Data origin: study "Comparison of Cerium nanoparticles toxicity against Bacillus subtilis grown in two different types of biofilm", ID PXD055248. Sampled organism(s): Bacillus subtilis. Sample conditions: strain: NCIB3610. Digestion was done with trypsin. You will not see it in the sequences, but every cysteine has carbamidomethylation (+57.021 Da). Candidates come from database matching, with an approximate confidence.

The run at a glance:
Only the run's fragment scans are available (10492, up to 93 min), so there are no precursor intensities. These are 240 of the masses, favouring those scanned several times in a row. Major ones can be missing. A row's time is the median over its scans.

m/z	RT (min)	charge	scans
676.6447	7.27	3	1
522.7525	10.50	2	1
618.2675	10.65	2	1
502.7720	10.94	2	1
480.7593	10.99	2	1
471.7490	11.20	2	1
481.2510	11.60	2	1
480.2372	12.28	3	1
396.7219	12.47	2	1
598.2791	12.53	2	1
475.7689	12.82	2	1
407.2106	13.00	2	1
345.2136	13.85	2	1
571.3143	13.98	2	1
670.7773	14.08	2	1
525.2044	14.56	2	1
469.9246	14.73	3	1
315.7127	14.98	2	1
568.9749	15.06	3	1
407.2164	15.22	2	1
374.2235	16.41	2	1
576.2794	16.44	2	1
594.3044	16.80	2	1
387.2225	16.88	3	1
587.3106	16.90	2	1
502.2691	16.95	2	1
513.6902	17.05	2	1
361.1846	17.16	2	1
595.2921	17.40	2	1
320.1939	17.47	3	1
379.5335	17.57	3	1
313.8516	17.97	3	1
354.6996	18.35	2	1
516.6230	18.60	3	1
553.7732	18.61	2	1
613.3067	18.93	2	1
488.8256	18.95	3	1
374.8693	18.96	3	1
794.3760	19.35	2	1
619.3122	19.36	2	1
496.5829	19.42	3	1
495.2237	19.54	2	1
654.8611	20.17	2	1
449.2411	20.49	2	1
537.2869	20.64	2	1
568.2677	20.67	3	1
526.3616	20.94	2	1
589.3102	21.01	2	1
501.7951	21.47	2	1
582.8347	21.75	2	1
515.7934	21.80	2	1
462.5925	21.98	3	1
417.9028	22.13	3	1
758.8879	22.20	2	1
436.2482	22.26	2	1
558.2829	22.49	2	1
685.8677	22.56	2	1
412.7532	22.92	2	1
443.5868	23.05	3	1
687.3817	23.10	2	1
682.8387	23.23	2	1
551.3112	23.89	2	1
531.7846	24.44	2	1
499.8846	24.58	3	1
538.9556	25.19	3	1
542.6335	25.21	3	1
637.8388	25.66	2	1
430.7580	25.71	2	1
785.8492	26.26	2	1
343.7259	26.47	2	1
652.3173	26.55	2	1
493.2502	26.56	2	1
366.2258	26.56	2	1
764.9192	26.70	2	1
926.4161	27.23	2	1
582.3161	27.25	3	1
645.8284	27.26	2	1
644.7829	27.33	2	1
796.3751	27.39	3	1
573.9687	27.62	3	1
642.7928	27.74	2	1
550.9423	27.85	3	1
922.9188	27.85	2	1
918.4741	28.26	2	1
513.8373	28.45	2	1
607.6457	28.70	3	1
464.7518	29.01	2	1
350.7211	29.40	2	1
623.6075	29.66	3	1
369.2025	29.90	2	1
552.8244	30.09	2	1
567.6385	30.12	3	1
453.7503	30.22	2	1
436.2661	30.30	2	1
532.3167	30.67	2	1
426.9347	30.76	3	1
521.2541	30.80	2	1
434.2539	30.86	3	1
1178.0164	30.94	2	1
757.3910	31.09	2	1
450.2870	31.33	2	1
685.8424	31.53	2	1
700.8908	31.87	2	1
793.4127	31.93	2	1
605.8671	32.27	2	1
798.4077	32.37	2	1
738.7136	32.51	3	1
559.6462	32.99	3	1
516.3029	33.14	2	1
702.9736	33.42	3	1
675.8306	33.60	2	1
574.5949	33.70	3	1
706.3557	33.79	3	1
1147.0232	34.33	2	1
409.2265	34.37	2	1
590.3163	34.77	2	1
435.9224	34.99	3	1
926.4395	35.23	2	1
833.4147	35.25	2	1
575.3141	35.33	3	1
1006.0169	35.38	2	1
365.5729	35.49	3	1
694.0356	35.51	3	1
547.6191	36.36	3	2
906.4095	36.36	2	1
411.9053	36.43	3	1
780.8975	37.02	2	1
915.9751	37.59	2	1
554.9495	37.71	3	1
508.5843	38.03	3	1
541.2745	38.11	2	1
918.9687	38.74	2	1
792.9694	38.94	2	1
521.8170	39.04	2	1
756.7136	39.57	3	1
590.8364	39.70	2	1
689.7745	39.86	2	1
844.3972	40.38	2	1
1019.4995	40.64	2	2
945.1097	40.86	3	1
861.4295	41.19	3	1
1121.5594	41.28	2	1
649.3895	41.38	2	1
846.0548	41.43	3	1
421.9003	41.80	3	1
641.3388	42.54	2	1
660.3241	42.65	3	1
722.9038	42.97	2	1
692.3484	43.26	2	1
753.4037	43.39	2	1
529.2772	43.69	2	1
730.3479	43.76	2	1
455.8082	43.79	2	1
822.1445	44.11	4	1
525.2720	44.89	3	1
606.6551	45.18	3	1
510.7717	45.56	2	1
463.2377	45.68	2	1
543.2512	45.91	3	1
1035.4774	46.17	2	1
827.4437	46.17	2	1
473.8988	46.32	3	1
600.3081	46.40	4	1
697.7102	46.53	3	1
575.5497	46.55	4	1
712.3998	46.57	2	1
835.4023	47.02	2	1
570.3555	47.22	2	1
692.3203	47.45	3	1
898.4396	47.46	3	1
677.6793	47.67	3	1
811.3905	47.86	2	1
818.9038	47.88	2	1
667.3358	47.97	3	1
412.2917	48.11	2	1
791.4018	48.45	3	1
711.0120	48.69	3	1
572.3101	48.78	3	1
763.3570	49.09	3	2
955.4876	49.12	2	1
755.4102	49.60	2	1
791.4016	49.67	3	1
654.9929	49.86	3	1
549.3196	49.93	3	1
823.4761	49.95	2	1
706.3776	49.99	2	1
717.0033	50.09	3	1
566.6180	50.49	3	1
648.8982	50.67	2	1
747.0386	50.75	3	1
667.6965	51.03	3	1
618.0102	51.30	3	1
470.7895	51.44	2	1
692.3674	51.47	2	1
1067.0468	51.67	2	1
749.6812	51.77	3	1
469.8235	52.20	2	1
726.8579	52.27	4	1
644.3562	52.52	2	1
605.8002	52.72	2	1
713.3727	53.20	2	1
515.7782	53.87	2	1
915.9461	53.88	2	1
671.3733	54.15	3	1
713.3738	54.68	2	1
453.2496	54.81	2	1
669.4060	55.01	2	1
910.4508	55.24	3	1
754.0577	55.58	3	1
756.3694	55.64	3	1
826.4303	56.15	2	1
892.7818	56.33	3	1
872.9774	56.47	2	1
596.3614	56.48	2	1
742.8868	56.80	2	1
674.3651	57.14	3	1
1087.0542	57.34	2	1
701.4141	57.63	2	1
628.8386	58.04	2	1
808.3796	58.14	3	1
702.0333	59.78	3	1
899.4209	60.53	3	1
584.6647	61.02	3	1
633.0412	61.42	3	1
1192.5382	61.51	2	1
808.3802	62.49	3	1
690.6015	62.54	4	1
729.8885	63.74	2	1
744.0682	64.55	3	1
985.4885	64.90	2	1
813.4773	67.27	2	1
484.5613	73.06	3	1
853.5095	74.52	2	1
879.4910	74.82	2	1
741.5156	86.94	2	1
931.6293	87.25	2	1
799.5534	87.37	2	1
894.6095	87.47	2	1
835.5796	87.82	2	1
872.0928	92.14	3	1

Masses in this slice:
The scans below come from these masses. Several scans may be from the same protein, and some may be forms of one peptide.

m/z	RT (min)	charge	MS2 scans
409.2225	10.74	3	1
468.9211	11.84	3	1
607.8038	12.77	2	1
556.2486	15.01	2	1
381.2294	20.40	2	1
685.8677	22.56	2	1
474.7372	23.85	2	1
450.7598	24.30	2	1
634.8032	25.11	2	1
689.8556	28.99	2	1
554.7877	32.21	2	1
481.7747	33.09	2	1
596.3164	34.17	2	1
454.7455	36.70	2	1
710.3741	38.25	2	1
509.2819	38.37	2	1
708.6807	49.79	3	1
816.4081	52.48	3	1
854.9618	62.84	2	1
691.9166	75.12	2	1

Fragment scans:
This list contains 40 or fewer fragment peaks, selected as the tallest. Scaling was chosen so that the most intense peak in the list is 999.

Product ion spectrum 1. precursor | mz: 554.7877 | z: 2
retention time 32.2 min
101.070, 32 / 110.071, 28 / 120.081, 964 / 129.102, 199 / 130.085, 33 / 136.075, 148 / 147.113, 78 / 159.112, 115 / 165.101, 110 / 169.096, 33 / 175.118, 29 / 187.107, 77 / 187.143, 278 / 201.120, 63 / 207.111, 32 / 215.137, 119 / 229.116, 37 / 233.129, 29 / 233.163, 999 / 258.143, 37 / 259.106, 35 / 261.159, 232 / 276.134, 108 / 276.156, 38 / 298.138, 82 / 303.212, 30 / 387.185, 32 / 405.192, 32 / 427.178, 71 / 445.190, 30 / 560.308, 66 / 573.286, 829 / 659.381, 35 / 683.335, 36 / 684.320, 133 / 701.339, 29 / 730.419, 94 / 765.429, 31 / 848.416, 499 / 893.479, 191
Best hit: FIFQPAEEK
Reliability: confident, 99%
Protein: Amidohydrolase AmhX (amhX, P54983)
Interpreted peaks: imm(Q) 101.070, imm(F) 120.081, y1-H2O 129.102, y1-NH3 130.085, y1 147.113, int(PA) 169.096, a2 233.163, y2-H2O 258.143, b2 261.159, int(FQ) 276.134, y2 276.156, int(PAE) 298.138, y3-H2O 387.185, y3 405.192, y5 573.286, y6-H2O 683.335, y6-NH3 684.320, y6 701.339, y7 848.416

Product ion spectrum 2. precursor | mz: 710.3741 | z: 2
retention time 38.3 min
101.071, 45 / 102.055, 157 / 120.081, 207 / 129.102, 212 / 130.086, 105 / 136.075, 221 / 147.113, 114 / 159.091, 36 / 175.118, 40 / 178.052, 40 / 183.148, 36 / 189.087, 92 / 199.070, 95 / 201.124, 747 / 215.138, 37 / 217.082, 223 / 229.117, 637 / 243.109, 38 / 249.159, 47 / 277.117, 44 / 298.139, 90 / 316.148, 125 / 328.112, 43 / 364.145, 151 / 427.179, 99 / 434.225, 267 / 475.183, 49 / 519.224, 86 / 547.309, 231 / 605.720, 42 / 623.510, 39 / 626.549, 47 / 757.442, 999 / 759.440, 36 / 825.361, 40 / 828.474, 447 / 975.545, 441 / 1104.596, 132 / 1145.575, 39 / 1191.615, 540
Best hit: VESEFAPIIGTEK
Reliability: confident, 99%
Protein: Stage IV sporulation protein A (spoIVA, P35149)
Interpreted peaks: imm(E) 102.055, imm(F) 120.081, y1-H2O 129.102, y1-NH3 130.086, y1 147.113, int(ES-CO) 189.087, int(ES-H2O) 199.070, a2 201.124, int(ES) 217.082, b2 229.117, int(EF) 277.117, b3-H2O 298.139, b3 316.148, b4-H2O 427.179, y4 434.225, y5 547.309, y7 757.442, y8 828.474, y9 975.545, y10 1104.596, y11 1191.615

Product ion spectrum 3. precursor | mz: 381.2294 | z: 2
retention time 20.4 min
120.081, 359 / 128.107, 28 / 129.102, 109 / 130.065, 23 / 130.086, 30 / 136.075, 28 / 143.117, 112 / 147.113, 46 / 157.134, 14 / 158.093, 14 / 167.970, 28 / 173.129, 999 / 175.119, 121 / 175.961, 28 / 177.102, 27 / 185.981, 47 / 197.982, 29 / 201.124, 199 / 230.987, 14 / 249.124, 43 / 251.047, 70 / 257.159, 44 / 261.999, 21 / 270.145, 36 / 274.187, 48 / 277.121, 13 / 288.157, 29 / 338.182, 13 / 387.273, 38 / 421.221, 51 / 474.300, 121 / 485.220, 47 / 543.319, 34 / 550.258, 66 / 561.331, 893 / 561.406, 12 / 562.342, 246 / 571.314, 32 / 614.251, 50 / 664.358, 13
Best hit: SLSSIVR
Reliability: confident, 98%
Protein: Stage IV sporulation protein A (spoIVA, P35149)
Interpreted peaks: y1-NH3 158.093, a2 173.129, y1 175.119, b2 201.124, y2-NH3 257.159, b3-H2O 270.145, y2 274.187, b3 288.157, y3 387.273, y4 474.300, y5-H2O 543.319, y5 561.331

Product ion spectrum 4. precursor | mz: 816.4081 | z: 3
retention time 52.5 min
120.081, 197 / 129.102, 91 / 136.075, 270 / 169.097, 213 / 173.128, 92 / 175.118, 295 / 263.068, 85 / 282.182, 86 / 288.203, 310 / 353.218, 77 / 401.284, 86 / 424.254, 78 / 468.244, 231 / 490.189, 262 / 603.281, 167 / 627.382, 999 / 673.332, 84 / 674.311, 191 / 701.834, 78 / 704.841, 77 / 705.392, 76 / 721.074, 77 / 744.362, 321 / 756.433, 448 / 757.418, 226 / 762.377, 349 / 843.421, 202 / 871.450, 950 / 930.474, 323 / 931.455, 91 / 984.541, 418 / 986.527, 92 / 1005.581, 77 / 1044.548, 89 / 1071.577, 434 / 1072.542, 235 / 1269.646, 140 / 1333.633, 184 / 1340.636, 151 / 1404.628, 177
Best hit: QTGYGIAAPALADM[+15.9949]SLDEPEIIR
Reliability: confident, 99%
Protein: Stage IV sporulation protein A (spoIVA, P35149)
Interpreted peaks: imm(Y) 136.075, int(AP) 169.097, y1 175.118, int(DM[+15.9949]) 263.068, int(PAL) 282.182, y2 288.203, int(IAAP) 353.218, y3 401.284, int(PALAD) 468.244, b5-NH3 490.189, b6-NH3 603.281, y5 627.382, b7-H2O 673.332, b7-NH3 674.311, b8-H2O 744.362, y6 756.433, b8 762.377, y15++ 843.421, y7 871.450, b10 930.474, y8 984.541, y9 1071.577, y20-NH3++ 1072.542, y11 1333.633

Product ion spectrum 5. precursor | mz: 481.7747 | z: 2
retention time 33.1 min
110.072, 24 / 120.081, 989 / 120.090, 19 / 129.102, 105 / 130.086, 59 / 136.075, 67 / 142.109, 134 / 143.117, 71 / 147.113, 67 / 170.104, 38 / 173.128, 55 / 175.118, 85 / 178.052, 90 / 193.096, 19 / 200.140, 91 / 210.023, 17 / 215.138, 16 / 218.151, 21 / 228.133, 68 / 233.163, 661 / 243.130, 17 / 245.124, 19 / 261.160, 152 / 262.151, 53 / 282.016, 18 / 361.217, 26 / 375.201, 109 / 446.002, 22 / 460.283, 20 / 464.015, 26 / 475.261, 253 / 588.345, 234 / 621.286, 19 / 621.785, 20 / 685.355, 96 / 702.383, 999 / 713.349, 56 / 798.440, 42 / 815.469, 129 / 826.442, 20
Best hit: FLNINVSR
Reliability: confident, 99%
Protein: 3D-(3,5/4)-trihydroxycyclohexane-1,2-dione hydrolase (iolD, P42415)
Interpreted peaks: imm(F) 120.081, y1 175.118, int(LN-CO) 200.140, int(LN) 228.133, a2 233.163, y2-NH3 245.124, b2 261.160, y2 262.151, y3 361.217, b3 375.201, y4 475.261, y5 588.345, y6-NH3 685.355, y6 702.383, y7-NH3 798.440, y7 815.469

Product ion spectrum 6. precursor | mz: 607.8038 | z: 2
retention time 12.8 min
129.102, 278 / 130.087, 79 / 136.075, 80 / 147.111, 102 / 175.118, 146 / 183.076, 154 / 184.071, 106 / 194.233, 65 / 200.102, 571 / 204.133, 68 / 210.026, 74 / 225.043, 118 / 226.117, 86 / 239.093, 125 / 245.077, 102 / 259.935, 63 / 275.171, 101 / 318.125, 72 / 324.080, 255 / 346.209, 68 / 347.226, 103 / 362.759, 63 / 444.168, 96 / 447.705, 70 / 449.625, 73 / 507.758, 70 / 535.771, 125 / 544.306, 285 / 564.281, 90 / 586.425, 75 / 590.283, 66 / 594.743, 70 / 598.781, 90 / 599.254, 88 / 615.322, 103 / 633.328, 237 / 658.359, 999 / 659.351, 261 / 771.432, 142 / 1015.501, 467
Best hit: AQDELPQSAAGK
Reliability: confident, 99%
Protein: Stage IV sporulation protein A (spoIVA, P35149)
Interpreted peaks: y1-H2O 129.102, y1-NH3 130.087, y1 147.111, b2-NH3 183.076, b2 200.102, y2 204.133, int(PQ) 226.117, int(DE) 245.077, y3 275.171, y4 346.209, b4 444.168, y7 658.359, y8 771.432, y10 1015.501

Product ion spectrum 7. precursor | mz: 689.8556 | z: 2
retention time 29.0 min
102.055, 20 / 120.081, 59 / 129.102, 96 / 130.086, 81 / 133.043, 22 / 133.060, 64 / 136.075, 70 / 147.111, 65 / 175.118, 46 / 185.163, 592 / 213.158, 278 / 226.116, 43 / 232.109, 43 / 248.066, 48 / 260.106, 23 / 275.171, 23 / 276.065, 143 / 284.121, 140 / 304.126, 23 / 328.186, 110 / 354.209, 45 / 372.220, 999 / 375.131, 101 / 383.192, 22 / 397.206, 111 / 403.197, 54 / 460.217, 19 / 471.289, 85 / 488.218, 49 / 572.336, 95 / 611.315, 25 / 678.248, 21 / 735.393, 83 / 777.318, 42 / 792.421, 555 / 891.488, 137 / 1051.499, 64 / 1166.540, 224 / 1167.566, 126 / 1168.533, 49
Best hit: LVDCVGYTVPGAK
Reliability: confident, 99%
Protein: Stage IV sporulation protein A (spoIVA, P35149)
Interpreted peaks: y1-H2O 129.102, y1-NH3 130.086, imm(C(cam)) 133.043, imm(Y) 136.075, y1 147.111, a2 185.163, b2 213.158, int(PGA) 226.116, int(CV-CO) 232.109, int(DC-CO) 248.066, int(CV) 260.106, y3 275.171, int(DC) 276.065, b3 328.186, y4-H2O 354.209, y4 372.220, int(VDC) 375.131, a4 460.217, y5 471.289, b4 488.218, y6 572.336, y7 735.393, y8 792.421, y9 891.488, y10 1051.499, y11 1166.540

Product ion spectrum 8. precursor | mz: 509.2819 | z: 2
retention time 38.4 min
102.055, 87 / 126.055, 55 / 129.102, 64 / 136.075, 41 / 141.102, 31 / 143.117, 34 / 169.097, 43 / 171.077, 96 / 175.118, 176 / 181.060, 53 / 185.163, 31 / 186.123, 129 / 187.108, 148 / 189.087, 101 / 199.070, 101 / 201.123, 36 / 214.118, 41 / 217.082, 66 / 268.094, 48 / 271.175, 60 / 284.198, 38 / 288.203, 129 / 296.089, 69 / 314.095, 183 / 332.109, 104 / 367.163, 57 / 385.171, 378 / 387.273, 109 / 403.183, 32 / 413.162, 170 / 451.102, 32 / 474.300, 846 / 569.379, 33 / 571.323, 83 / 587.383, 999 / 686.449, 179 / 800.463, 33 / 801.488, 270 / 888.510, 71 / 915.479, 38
Best hit: ESDVLSVLR
Reliability: confident, 99%
Protein: Stage IV sporulation protein A (spoIVA, P35149)
Interpreted peaks: a1 102.055, int(SV-H2O) 169.097, y1 175.118, int(SV) 187.108, a2 189.087, b2-H2O 199.070, int(LS) 201.123, b2 217.082, y2-NH3 271.175, y2 288.203, b3-H2O 314.095, b3 332.109, y3 387.273, b4-H2O 413.162, y4 474.300, y5-H2O 569.379, y5 587.383, y6 686.449, y7 801.488, y8 888.510

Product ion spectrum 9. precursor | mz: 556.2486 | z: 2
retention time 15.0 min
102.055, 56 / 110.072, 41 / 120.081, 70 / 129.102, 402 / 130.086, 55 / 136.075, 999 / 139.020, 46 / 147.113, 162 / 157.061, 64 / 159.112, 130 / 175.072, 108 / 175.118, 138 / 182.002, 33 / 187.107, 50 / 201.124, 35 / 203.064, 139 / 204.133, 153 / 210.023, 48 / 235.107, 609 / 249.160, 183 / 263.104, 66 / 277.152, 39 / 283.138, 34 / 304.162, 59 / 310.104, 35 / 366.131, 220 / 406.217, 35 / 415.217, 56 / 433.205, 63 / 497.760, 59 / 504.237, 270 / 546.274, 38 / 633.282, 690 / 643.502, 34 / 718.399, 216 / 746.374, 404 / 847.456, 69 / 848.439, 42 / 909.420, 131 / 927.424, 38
Best hit: SDYIEAEER
Reliability: confident, 99%
Protein: Stage IV sporulation protein A (spoIVA, P35149)
Interpreted peaks: imm(E) 102.055, imm(Y) 136.075, a2 175.072, y1 175.118, b2 203.064, int(YI-CO) 249.160, int(YI) 277.152, y2 304.162, b3 366.131, y3 433.205, y4 504.237, y5 633.282, y6 746.374, y7 909.420

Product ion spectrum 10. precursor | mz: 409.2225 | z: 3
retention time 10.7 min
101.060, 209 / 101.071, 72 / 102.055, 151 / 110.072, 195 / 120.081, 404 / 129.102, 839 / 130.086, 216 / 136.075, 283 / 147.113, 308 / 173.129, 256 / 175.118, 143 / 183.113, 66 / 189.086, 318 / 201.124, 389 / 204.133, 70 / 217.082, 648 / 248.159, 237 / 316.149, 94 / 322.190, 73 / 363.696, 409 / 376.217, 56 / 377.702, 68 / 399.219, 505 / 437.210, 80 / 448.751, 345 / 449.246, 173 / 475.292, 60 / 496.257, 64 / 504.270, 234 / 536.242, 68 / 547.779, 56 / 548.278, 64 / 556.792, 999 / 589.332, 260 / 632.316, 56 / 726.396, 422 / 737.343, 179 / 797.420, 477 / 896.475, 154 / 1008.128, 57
Best hit: ISEVAHNVQTK
Reliability: confident, 99%
Protein: Uncharacterized protein YloU (yloU, O34318)
Interpreted peaks: imm(Q) 101.071, imm(E) 102.055, imm(H) 110.072, y1-H2O 129.102, y1-NH3 130.086, y1 147.113, a2 173.129, b2-H2O 183.113, int(SE-CO) 189.086, b2 201.124, int(SE) 217.082, y2 248.159, int(SEV) 316.149, y6++ 363.696, y3 376.217, y7++ 399.219, y8++ 448.751, y4 475.292, y9-H2O++ 504.270, y10-H2O++ 547.779, y10-NH3++ 548.278, y10++ 556.792, y5 589.332, y6 726.396, y7 797.420

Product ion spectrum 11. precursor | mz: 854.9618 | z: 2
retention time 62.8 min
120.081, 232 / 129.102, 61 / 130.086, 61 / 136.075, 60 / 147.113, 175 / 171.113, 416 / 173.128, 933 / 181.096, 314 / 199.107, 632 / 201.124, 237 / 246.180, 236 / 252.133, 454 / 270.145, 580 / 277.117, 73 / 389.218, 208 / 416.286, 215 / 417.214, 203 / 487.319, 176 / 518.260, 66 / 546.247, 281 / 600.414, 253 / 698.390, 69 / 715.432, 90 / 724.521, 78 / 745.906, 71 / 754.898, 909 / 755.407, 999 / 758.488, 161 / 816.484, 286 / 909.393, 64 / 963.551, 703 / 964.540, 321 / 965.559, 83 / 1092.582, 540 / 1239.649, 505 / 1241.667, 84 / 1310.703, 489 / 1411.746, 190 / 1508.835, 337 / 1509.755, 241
Best hit: TVPTAFEFTDIAGIVK
Reliability: confident, 99%
Protein: Ribosome-binding ATPase YchF (ychF, P37518)
Interpreted peaks: imm(F) 120.081, y1-H2O 129.102, y1-NH3 130.086, y1 147.113, int(GI) 171.113, a2 173.128, int(PT-H2O) 181.096, int(PT) 199.107, b2 201.124, y2 246.180, int(PTA-H2O) 252.133, int(PTA) 270.145, int(FE) 277.117, y4 416.286, int(PTAF) 417.214, y5 487.319, y6 600.414, y7 715.432, y14-H2O++ 745.906, y14++ 754.898, y8 816.484, y9 963.551, y10 1092.582, y11 1239.649, y12 1310.703, y13 1411.746

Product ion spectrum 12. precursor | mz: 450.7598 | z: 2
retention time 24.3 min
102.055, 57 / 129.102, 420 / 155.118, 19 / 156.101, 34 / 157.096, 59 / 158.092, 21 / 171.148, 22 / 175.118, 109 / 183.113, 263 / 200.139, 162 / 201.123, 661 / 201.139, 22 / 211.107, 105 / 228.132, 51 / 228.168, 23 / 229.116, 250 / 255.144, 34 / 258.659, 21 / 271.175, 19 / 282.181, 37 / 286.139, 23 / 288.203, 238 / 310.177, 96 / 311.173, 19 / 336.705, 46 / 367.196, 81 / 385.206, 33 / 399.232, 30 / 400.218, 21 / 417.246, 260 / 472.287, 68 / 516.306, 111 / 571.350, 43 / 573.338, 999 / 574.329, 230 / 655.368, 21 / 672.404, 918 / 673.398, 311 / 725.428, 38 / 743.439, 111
Best hit: EVVGVEIR
Reliability: confident, 99%
Protein: Stage IV sporulation protein A (spoIVA, P35149)
Interpreted peaks: a1 102.055, int(VG-CO) 129.102, int(VG) 157.096, y1-NH3 158.092, y1 175.118, a2 201.123, b2-H2O 211.107, b2 229.116, y4++ 258.659, y2-NH3 271.175, int(GVE) 286.139, y2 288.203, b3-H2O 310.177, y6++ 336.705, b4-H2O 367.196, b4 385.206, y3-H2O 399.232, y3-NH3 400.218, y3 417.246, y4 516.306, y5 573.338, y6-NH3 655.368, y6 672.404

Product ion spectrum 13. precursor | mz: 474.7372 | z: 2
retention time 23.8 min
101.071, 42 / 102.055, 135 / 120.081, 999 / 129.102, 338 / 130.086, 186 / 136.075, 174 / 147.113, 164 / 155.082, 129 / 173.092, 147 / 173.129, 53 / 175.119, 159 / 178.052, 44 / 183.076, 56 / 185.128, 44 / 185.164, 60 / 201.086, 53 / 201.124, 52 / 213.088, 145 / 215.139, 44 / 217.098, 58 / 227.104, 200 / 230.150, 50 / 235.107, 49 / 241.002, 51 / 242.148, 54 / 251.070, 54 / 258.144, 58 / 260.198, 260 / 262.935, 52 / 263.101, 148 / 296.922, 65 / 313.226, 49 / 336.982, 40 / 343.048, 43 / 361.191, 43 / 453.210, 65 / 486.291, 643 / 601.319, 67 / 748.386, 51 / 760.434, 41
Best hit: EAFDPEIK
Reliability: confident, 99%
Protein: 3D-(3,5/4)-trihydroxycyclohexane-1,2-dione hydrolase (iolD, P42415)
Interpreted peaks: a1 102.055, imm(F) 120.081, y1-H2O 129.102, y1-NH3 130.086, y1 147.113, a2 173.092, b2-H2O 183.076, b2 201.086, int(DP) 213.088, int(PE) 227.104, int(FD-CO) 235.107, y2 260.198, int(FD) 263.101, y4 486.291, y5 601.319, y6 748.386

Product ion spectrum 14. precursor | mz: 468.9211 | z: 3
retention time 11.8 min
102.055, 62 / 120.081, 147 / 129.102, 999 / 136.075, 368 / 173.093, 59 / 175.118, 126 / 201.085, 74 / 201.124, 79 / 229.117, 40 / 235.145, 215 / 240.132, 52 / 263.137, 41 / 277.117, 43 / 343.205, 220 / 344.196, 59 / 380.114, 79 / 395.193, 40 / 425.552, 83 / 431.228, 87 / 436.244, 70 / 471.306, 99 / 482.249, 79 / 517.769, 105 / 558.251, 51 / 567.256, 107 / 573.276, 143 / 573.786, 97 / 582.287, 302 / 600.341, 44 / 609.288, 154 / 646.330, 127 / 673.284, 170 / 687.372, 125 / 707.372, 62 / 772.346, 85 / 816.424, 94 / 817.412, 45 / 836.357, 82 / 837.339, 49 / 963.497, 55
Best hit: LKEAFESEKPAR
Reliability: confident, 99%
Protein: Ribosome-binding ATPase YchF (ychF, P37518)
Interpreted peaks: imm(E) 102.055, imm(F) 120.081, y1 175.118, y3 343.205, y6++ 344.196, y11+++ 431.228, y4 471.306, y8++ 482.249, y9++ 517.769, y10-H2O++ 573.276, y10-NH3++ 573.786, y10++ 582.287, y5 600.341, y11++ 646.330, y6 687.372, y7 816.424, y8 963.497

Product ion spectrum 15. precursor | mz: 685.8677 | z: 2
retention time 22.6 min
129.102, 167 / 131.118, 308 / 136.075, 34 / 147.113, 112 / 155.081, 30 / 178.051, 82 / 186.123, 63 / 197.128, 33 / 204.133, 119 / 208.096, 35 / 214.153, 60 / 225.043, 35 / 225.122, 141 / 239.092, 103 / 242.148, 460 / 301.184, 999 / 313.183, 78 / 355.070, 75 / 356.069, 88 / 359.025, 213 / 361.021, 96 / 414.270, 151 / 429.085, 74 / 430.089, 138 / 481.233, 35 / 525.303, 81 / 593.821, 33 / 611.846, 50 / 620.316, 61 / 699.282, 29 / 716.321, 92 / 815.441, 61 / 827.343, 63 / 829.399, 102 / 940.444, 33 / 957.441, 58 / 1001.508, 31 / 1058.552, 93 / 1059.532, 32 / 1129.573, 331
Best hit: LQAGGESSNIIPGK
Reliability: confident, 99%
Protein: Amidohydrolase AmhX (amhX, P54983)
Interpreted peaks: y1-H2O 129.102, y1 147.113, int(PG) 155.081, y2-H2O 186.123, y2 204.133, a2 214.153, b2-NH3 225.122, b2 242.148, y3 301.184, b3 313.183, y4 414.270, y13-H2O++ 620.316, y8 815.441, b9-NH3 827.343, b10-NH3 940.444, b10 957.441, y10 1001.508, y11 1058.552, y12 1129.573

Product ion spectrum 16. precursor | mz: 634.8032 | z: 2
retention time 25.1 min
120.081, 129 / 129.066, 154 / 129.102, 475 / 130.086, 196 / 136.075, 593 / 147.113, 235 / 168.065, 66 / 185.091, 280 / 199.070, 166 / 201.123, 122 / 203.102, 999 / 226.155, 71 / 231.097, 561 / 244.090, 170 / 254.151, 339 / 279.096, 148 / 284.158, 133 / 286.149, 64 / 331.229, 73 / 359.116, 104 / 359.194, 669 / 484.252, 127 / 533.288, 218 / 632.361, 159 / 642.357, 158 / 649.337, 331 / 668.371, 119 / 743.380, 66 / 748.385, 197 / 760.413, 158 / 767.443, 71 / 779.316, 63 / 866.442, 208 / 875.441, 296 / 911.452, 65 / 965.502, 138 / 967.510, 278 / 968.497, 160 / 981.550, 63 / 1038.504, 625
Best hit: TEYDQVSDALK
Reliability: confident, 99%
Protein: Stage IV sporulation protein A (spoIVA, P35149)
Interpreted peaks: y1-H2O 129.102, y1-NH3 130.086, imm(Y) 136.075, y1 147.113, a2 203.102, b2 231.097, int(DQ) 244.090, int(YD) 279.096, y3 331.229, y5 533.288, y6 632.361, y7-NH3 743.380, y7 760.413, y8 875.441, y9 1038.504

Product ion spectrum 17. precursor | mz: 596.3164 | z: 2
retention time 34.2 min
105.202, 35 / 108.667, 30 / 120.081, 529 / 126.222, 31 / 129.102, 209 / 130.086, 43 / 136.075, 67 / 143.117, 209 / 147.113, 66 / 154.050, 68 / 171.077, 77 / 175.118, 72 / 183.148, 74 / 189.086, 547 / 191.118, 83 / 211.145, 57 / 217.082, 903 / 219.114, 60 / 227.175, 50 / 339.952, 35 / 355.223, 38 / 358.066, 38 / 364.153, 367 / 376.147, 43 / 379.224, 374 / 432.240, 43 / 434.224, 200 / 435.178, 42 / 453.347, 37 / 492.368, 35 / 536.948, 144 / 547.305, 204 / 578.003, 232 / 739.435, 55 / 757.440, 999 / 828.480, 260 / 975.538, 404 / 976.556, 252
Compared with scan 2, the neutral mass is about 228.12 Da lighter. The peaks in common include scan 2's y1, y4, y5, y7, y8 and y9.
Best hit: SEFAPIIGTEK
Reliability: confident, 99%
Protein: Stage IV sporulation protein A (spoIVA, P35149)
Interpreted peaks: imm(F) 120.081, y1-H2O 129.102, y1-NH3 130.086, y1 147.113, int(PI-CO) 183.148, a2 189.086, int(FA-CO) 191.118, int(PI) 211.145, b2 217.082, int(FA) 219.114, int(II) 227.175, b3 364.153, y7++ 379.224, y4 434.224, y5 547.305, y7-H2O 739.435, y7 757.440, y8 828.480, y9 975.538

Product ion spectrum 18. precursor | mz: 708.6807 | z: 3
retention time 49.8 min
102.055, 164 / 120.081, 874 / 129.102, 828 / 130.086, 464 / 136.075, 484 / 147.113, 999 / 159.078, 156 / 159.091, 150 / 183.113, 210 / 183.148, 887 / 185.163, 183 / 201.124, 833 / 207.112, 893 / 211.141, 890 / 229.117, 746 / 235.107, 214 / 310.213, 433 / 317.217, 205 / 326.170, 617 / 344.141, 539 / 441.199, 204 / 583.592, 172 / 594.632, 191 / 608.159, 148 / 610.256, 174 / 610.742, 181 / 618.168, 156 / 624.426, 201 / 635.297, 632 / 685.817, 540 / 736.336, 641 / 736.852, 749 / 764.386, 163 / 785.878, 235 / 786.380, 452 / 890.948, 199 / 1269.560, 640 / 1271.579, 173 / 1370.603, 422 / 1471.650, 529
Best hit: LDDPLVTTGGEDFHFYAVK
Reliability: confident, 99%
Protein: Amidohydrolase AmhX (amhX, P54983)
Interpreted peaks: imm(E) 102.055, imm(F) 120.081, y1-H2O 129.102, y1-NH3 130.086, imm(Y) 136.075, y1 147.113, int(TG) 159.078, int(PL-CO) 183.148, a2 201.124, int(YA-CO) 207.112, int(PL) 211.141, b2 229.117, int(YA) 235.107, int(PLV) 310.213, y3 317.217, int(DPL) 326.170, b3 344.141, b4 441.199, y11++ 635.297, y12++ 685.817, y13++ 736.336, y14++ 785.878, y16++ 890.948

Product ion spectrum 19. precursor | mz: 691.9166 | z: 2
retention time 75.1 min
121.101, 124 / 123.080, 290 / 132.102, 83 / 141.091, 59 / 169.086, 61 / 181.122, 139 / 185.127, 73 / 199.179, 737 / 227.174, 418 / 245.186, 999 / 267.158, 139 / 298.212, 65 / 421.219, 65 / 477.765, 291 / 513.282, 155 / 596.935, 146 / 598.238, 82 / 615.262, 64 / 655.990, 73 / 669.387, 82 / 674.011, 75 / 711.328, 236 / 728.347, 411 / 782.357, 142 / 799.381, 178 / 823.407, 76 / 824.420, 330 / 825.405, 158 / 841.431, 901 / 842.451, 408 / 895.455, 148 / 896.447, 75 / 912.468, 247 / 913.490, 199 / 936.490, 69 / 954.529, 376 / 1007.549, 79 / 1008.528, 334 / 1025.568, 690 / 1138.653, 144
Best hit: IINEGSGGLIAIIL
Reliability: confident, 99%
Protein: Stage IV sporulation protein A (spoIVA, P35149)
Interpreted peaks: y1 132.102, int(IA) 185.127, a2 199.179, b2 227.174, y2 245.186, int(LIA) 298.212, b8-NH3 711.328, b8 728.347, b9-NH3 824.420, b9 841.431, b10 954.529, b11-H2O 1007.549, b11-NH3 1008.528, b11 1025.568, b12 1138.653

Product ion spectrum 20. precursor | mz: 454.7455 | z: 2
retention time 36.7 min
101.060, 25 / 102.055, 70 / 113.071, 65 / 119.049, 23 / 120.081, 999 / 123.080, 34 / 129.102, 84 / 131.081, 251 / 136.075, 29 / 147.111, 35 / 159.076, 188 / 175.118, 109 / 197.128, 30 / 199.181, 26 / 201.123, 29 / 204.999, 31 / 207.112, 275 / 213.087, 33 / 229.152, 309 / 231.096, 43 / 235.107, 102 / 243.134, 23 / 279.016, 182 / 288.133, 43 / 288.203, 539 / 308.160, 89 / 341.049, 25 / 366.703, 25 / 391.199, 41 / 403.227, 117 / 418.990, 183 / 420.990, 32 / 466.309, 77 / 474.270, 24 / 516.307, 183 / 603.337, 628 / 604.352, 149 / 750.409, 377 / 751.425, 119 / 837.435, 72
Best hit: ASFSLDLR
Reliability: confident, 99%
Protein: Amidohydrolase AmhX (amhX, P54983)
Interpreted peaks: imm(F) 120.081, a2 131.081, b2 159.076, y1 175.118, int(SL) 201.123, int(SF-CO) 207.112, int(SF) 235.107, b3-H2O 288.133, y2 288.203, y6-H2O++ 366.703, y3 403.227, y4 516.307, y5 603.337, y6 750.409, y7 837.435

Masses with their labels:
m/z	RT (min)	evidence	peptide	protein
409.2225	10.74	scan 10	ISEVAHNVQTK	yloU
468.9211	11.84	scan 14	LKEAFESEKPAR	ychF
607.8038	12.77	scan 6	AQDELPQSAAGK	spoIVA
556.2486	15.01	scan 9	SDYIEAEER	spoIVA
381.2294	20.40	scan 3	SLSSIVR	spoIVA
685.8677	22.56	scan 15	LQAGGESSNIIPGK	amhX
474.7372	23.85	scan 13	EAFDPEIK	iolD
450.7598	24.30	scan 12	EVVGVEIR	spoIVA
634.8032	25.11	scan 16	TEYDQVSDALK	spoIVA
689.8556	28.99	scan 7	LVDCVGYTVPGAK	spoIVA
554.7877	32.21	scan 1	FIFQPAEEK	amhX
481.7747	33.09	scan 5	FLNINVSR	iolD
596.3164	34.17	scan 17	SEFAPIIGTEK	spoIVA
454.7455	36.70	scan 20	ASFSLDLR	amhX
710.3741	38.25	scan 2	VESEFAPIIGTEK	spoIVA
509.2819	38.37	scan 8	ESDVLSVLR	spoIVA
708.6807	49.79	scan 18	LDDPLVTTGGEDFHFYAVK	amhX
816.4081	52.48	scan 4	QTGYGIAAPALADM[+15.9949]SLDEPEIIR	spoIVA
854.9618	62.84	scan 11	TVPTAFEFTDIAGIVK	ychF
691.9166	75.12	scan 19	IINEGSGGLIAIIL	spoIVA

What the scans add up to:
- Scans 1, 15, 18 and 20: 4 peptides of Amidohydrolase AmhX (amhX, P54983). These scans cover residues 119-127, 223-244 and 307-325 of its 383 residues.
- Scans 2, 3, 4, 6, 7, 8, 9, 12, 16, 17 and 19: 11 peptides of Stage IV sporulation protein A (spoIVA, P35149). These scans cover residues 55-66, 95-107, 163-171, 222-230, 324-331, 348-358, 362-384, 407-419, 448-454 and 479-492 of its 492 residues.
- Scans 5 and 13: 2 peptides of 3D-(3,5/4)-trihydroxycyclohexane-1,2-dione hydrolase (iolD, P42415). These scans cover residues 325-332 and 391-398 of its 637 residues.
- Scans 11 and 14: 2 peptides of Ribosome-binding ATPase YchF (ychF, P37518). These scans cover residues 63-78 and 168-179 of its 366 residues.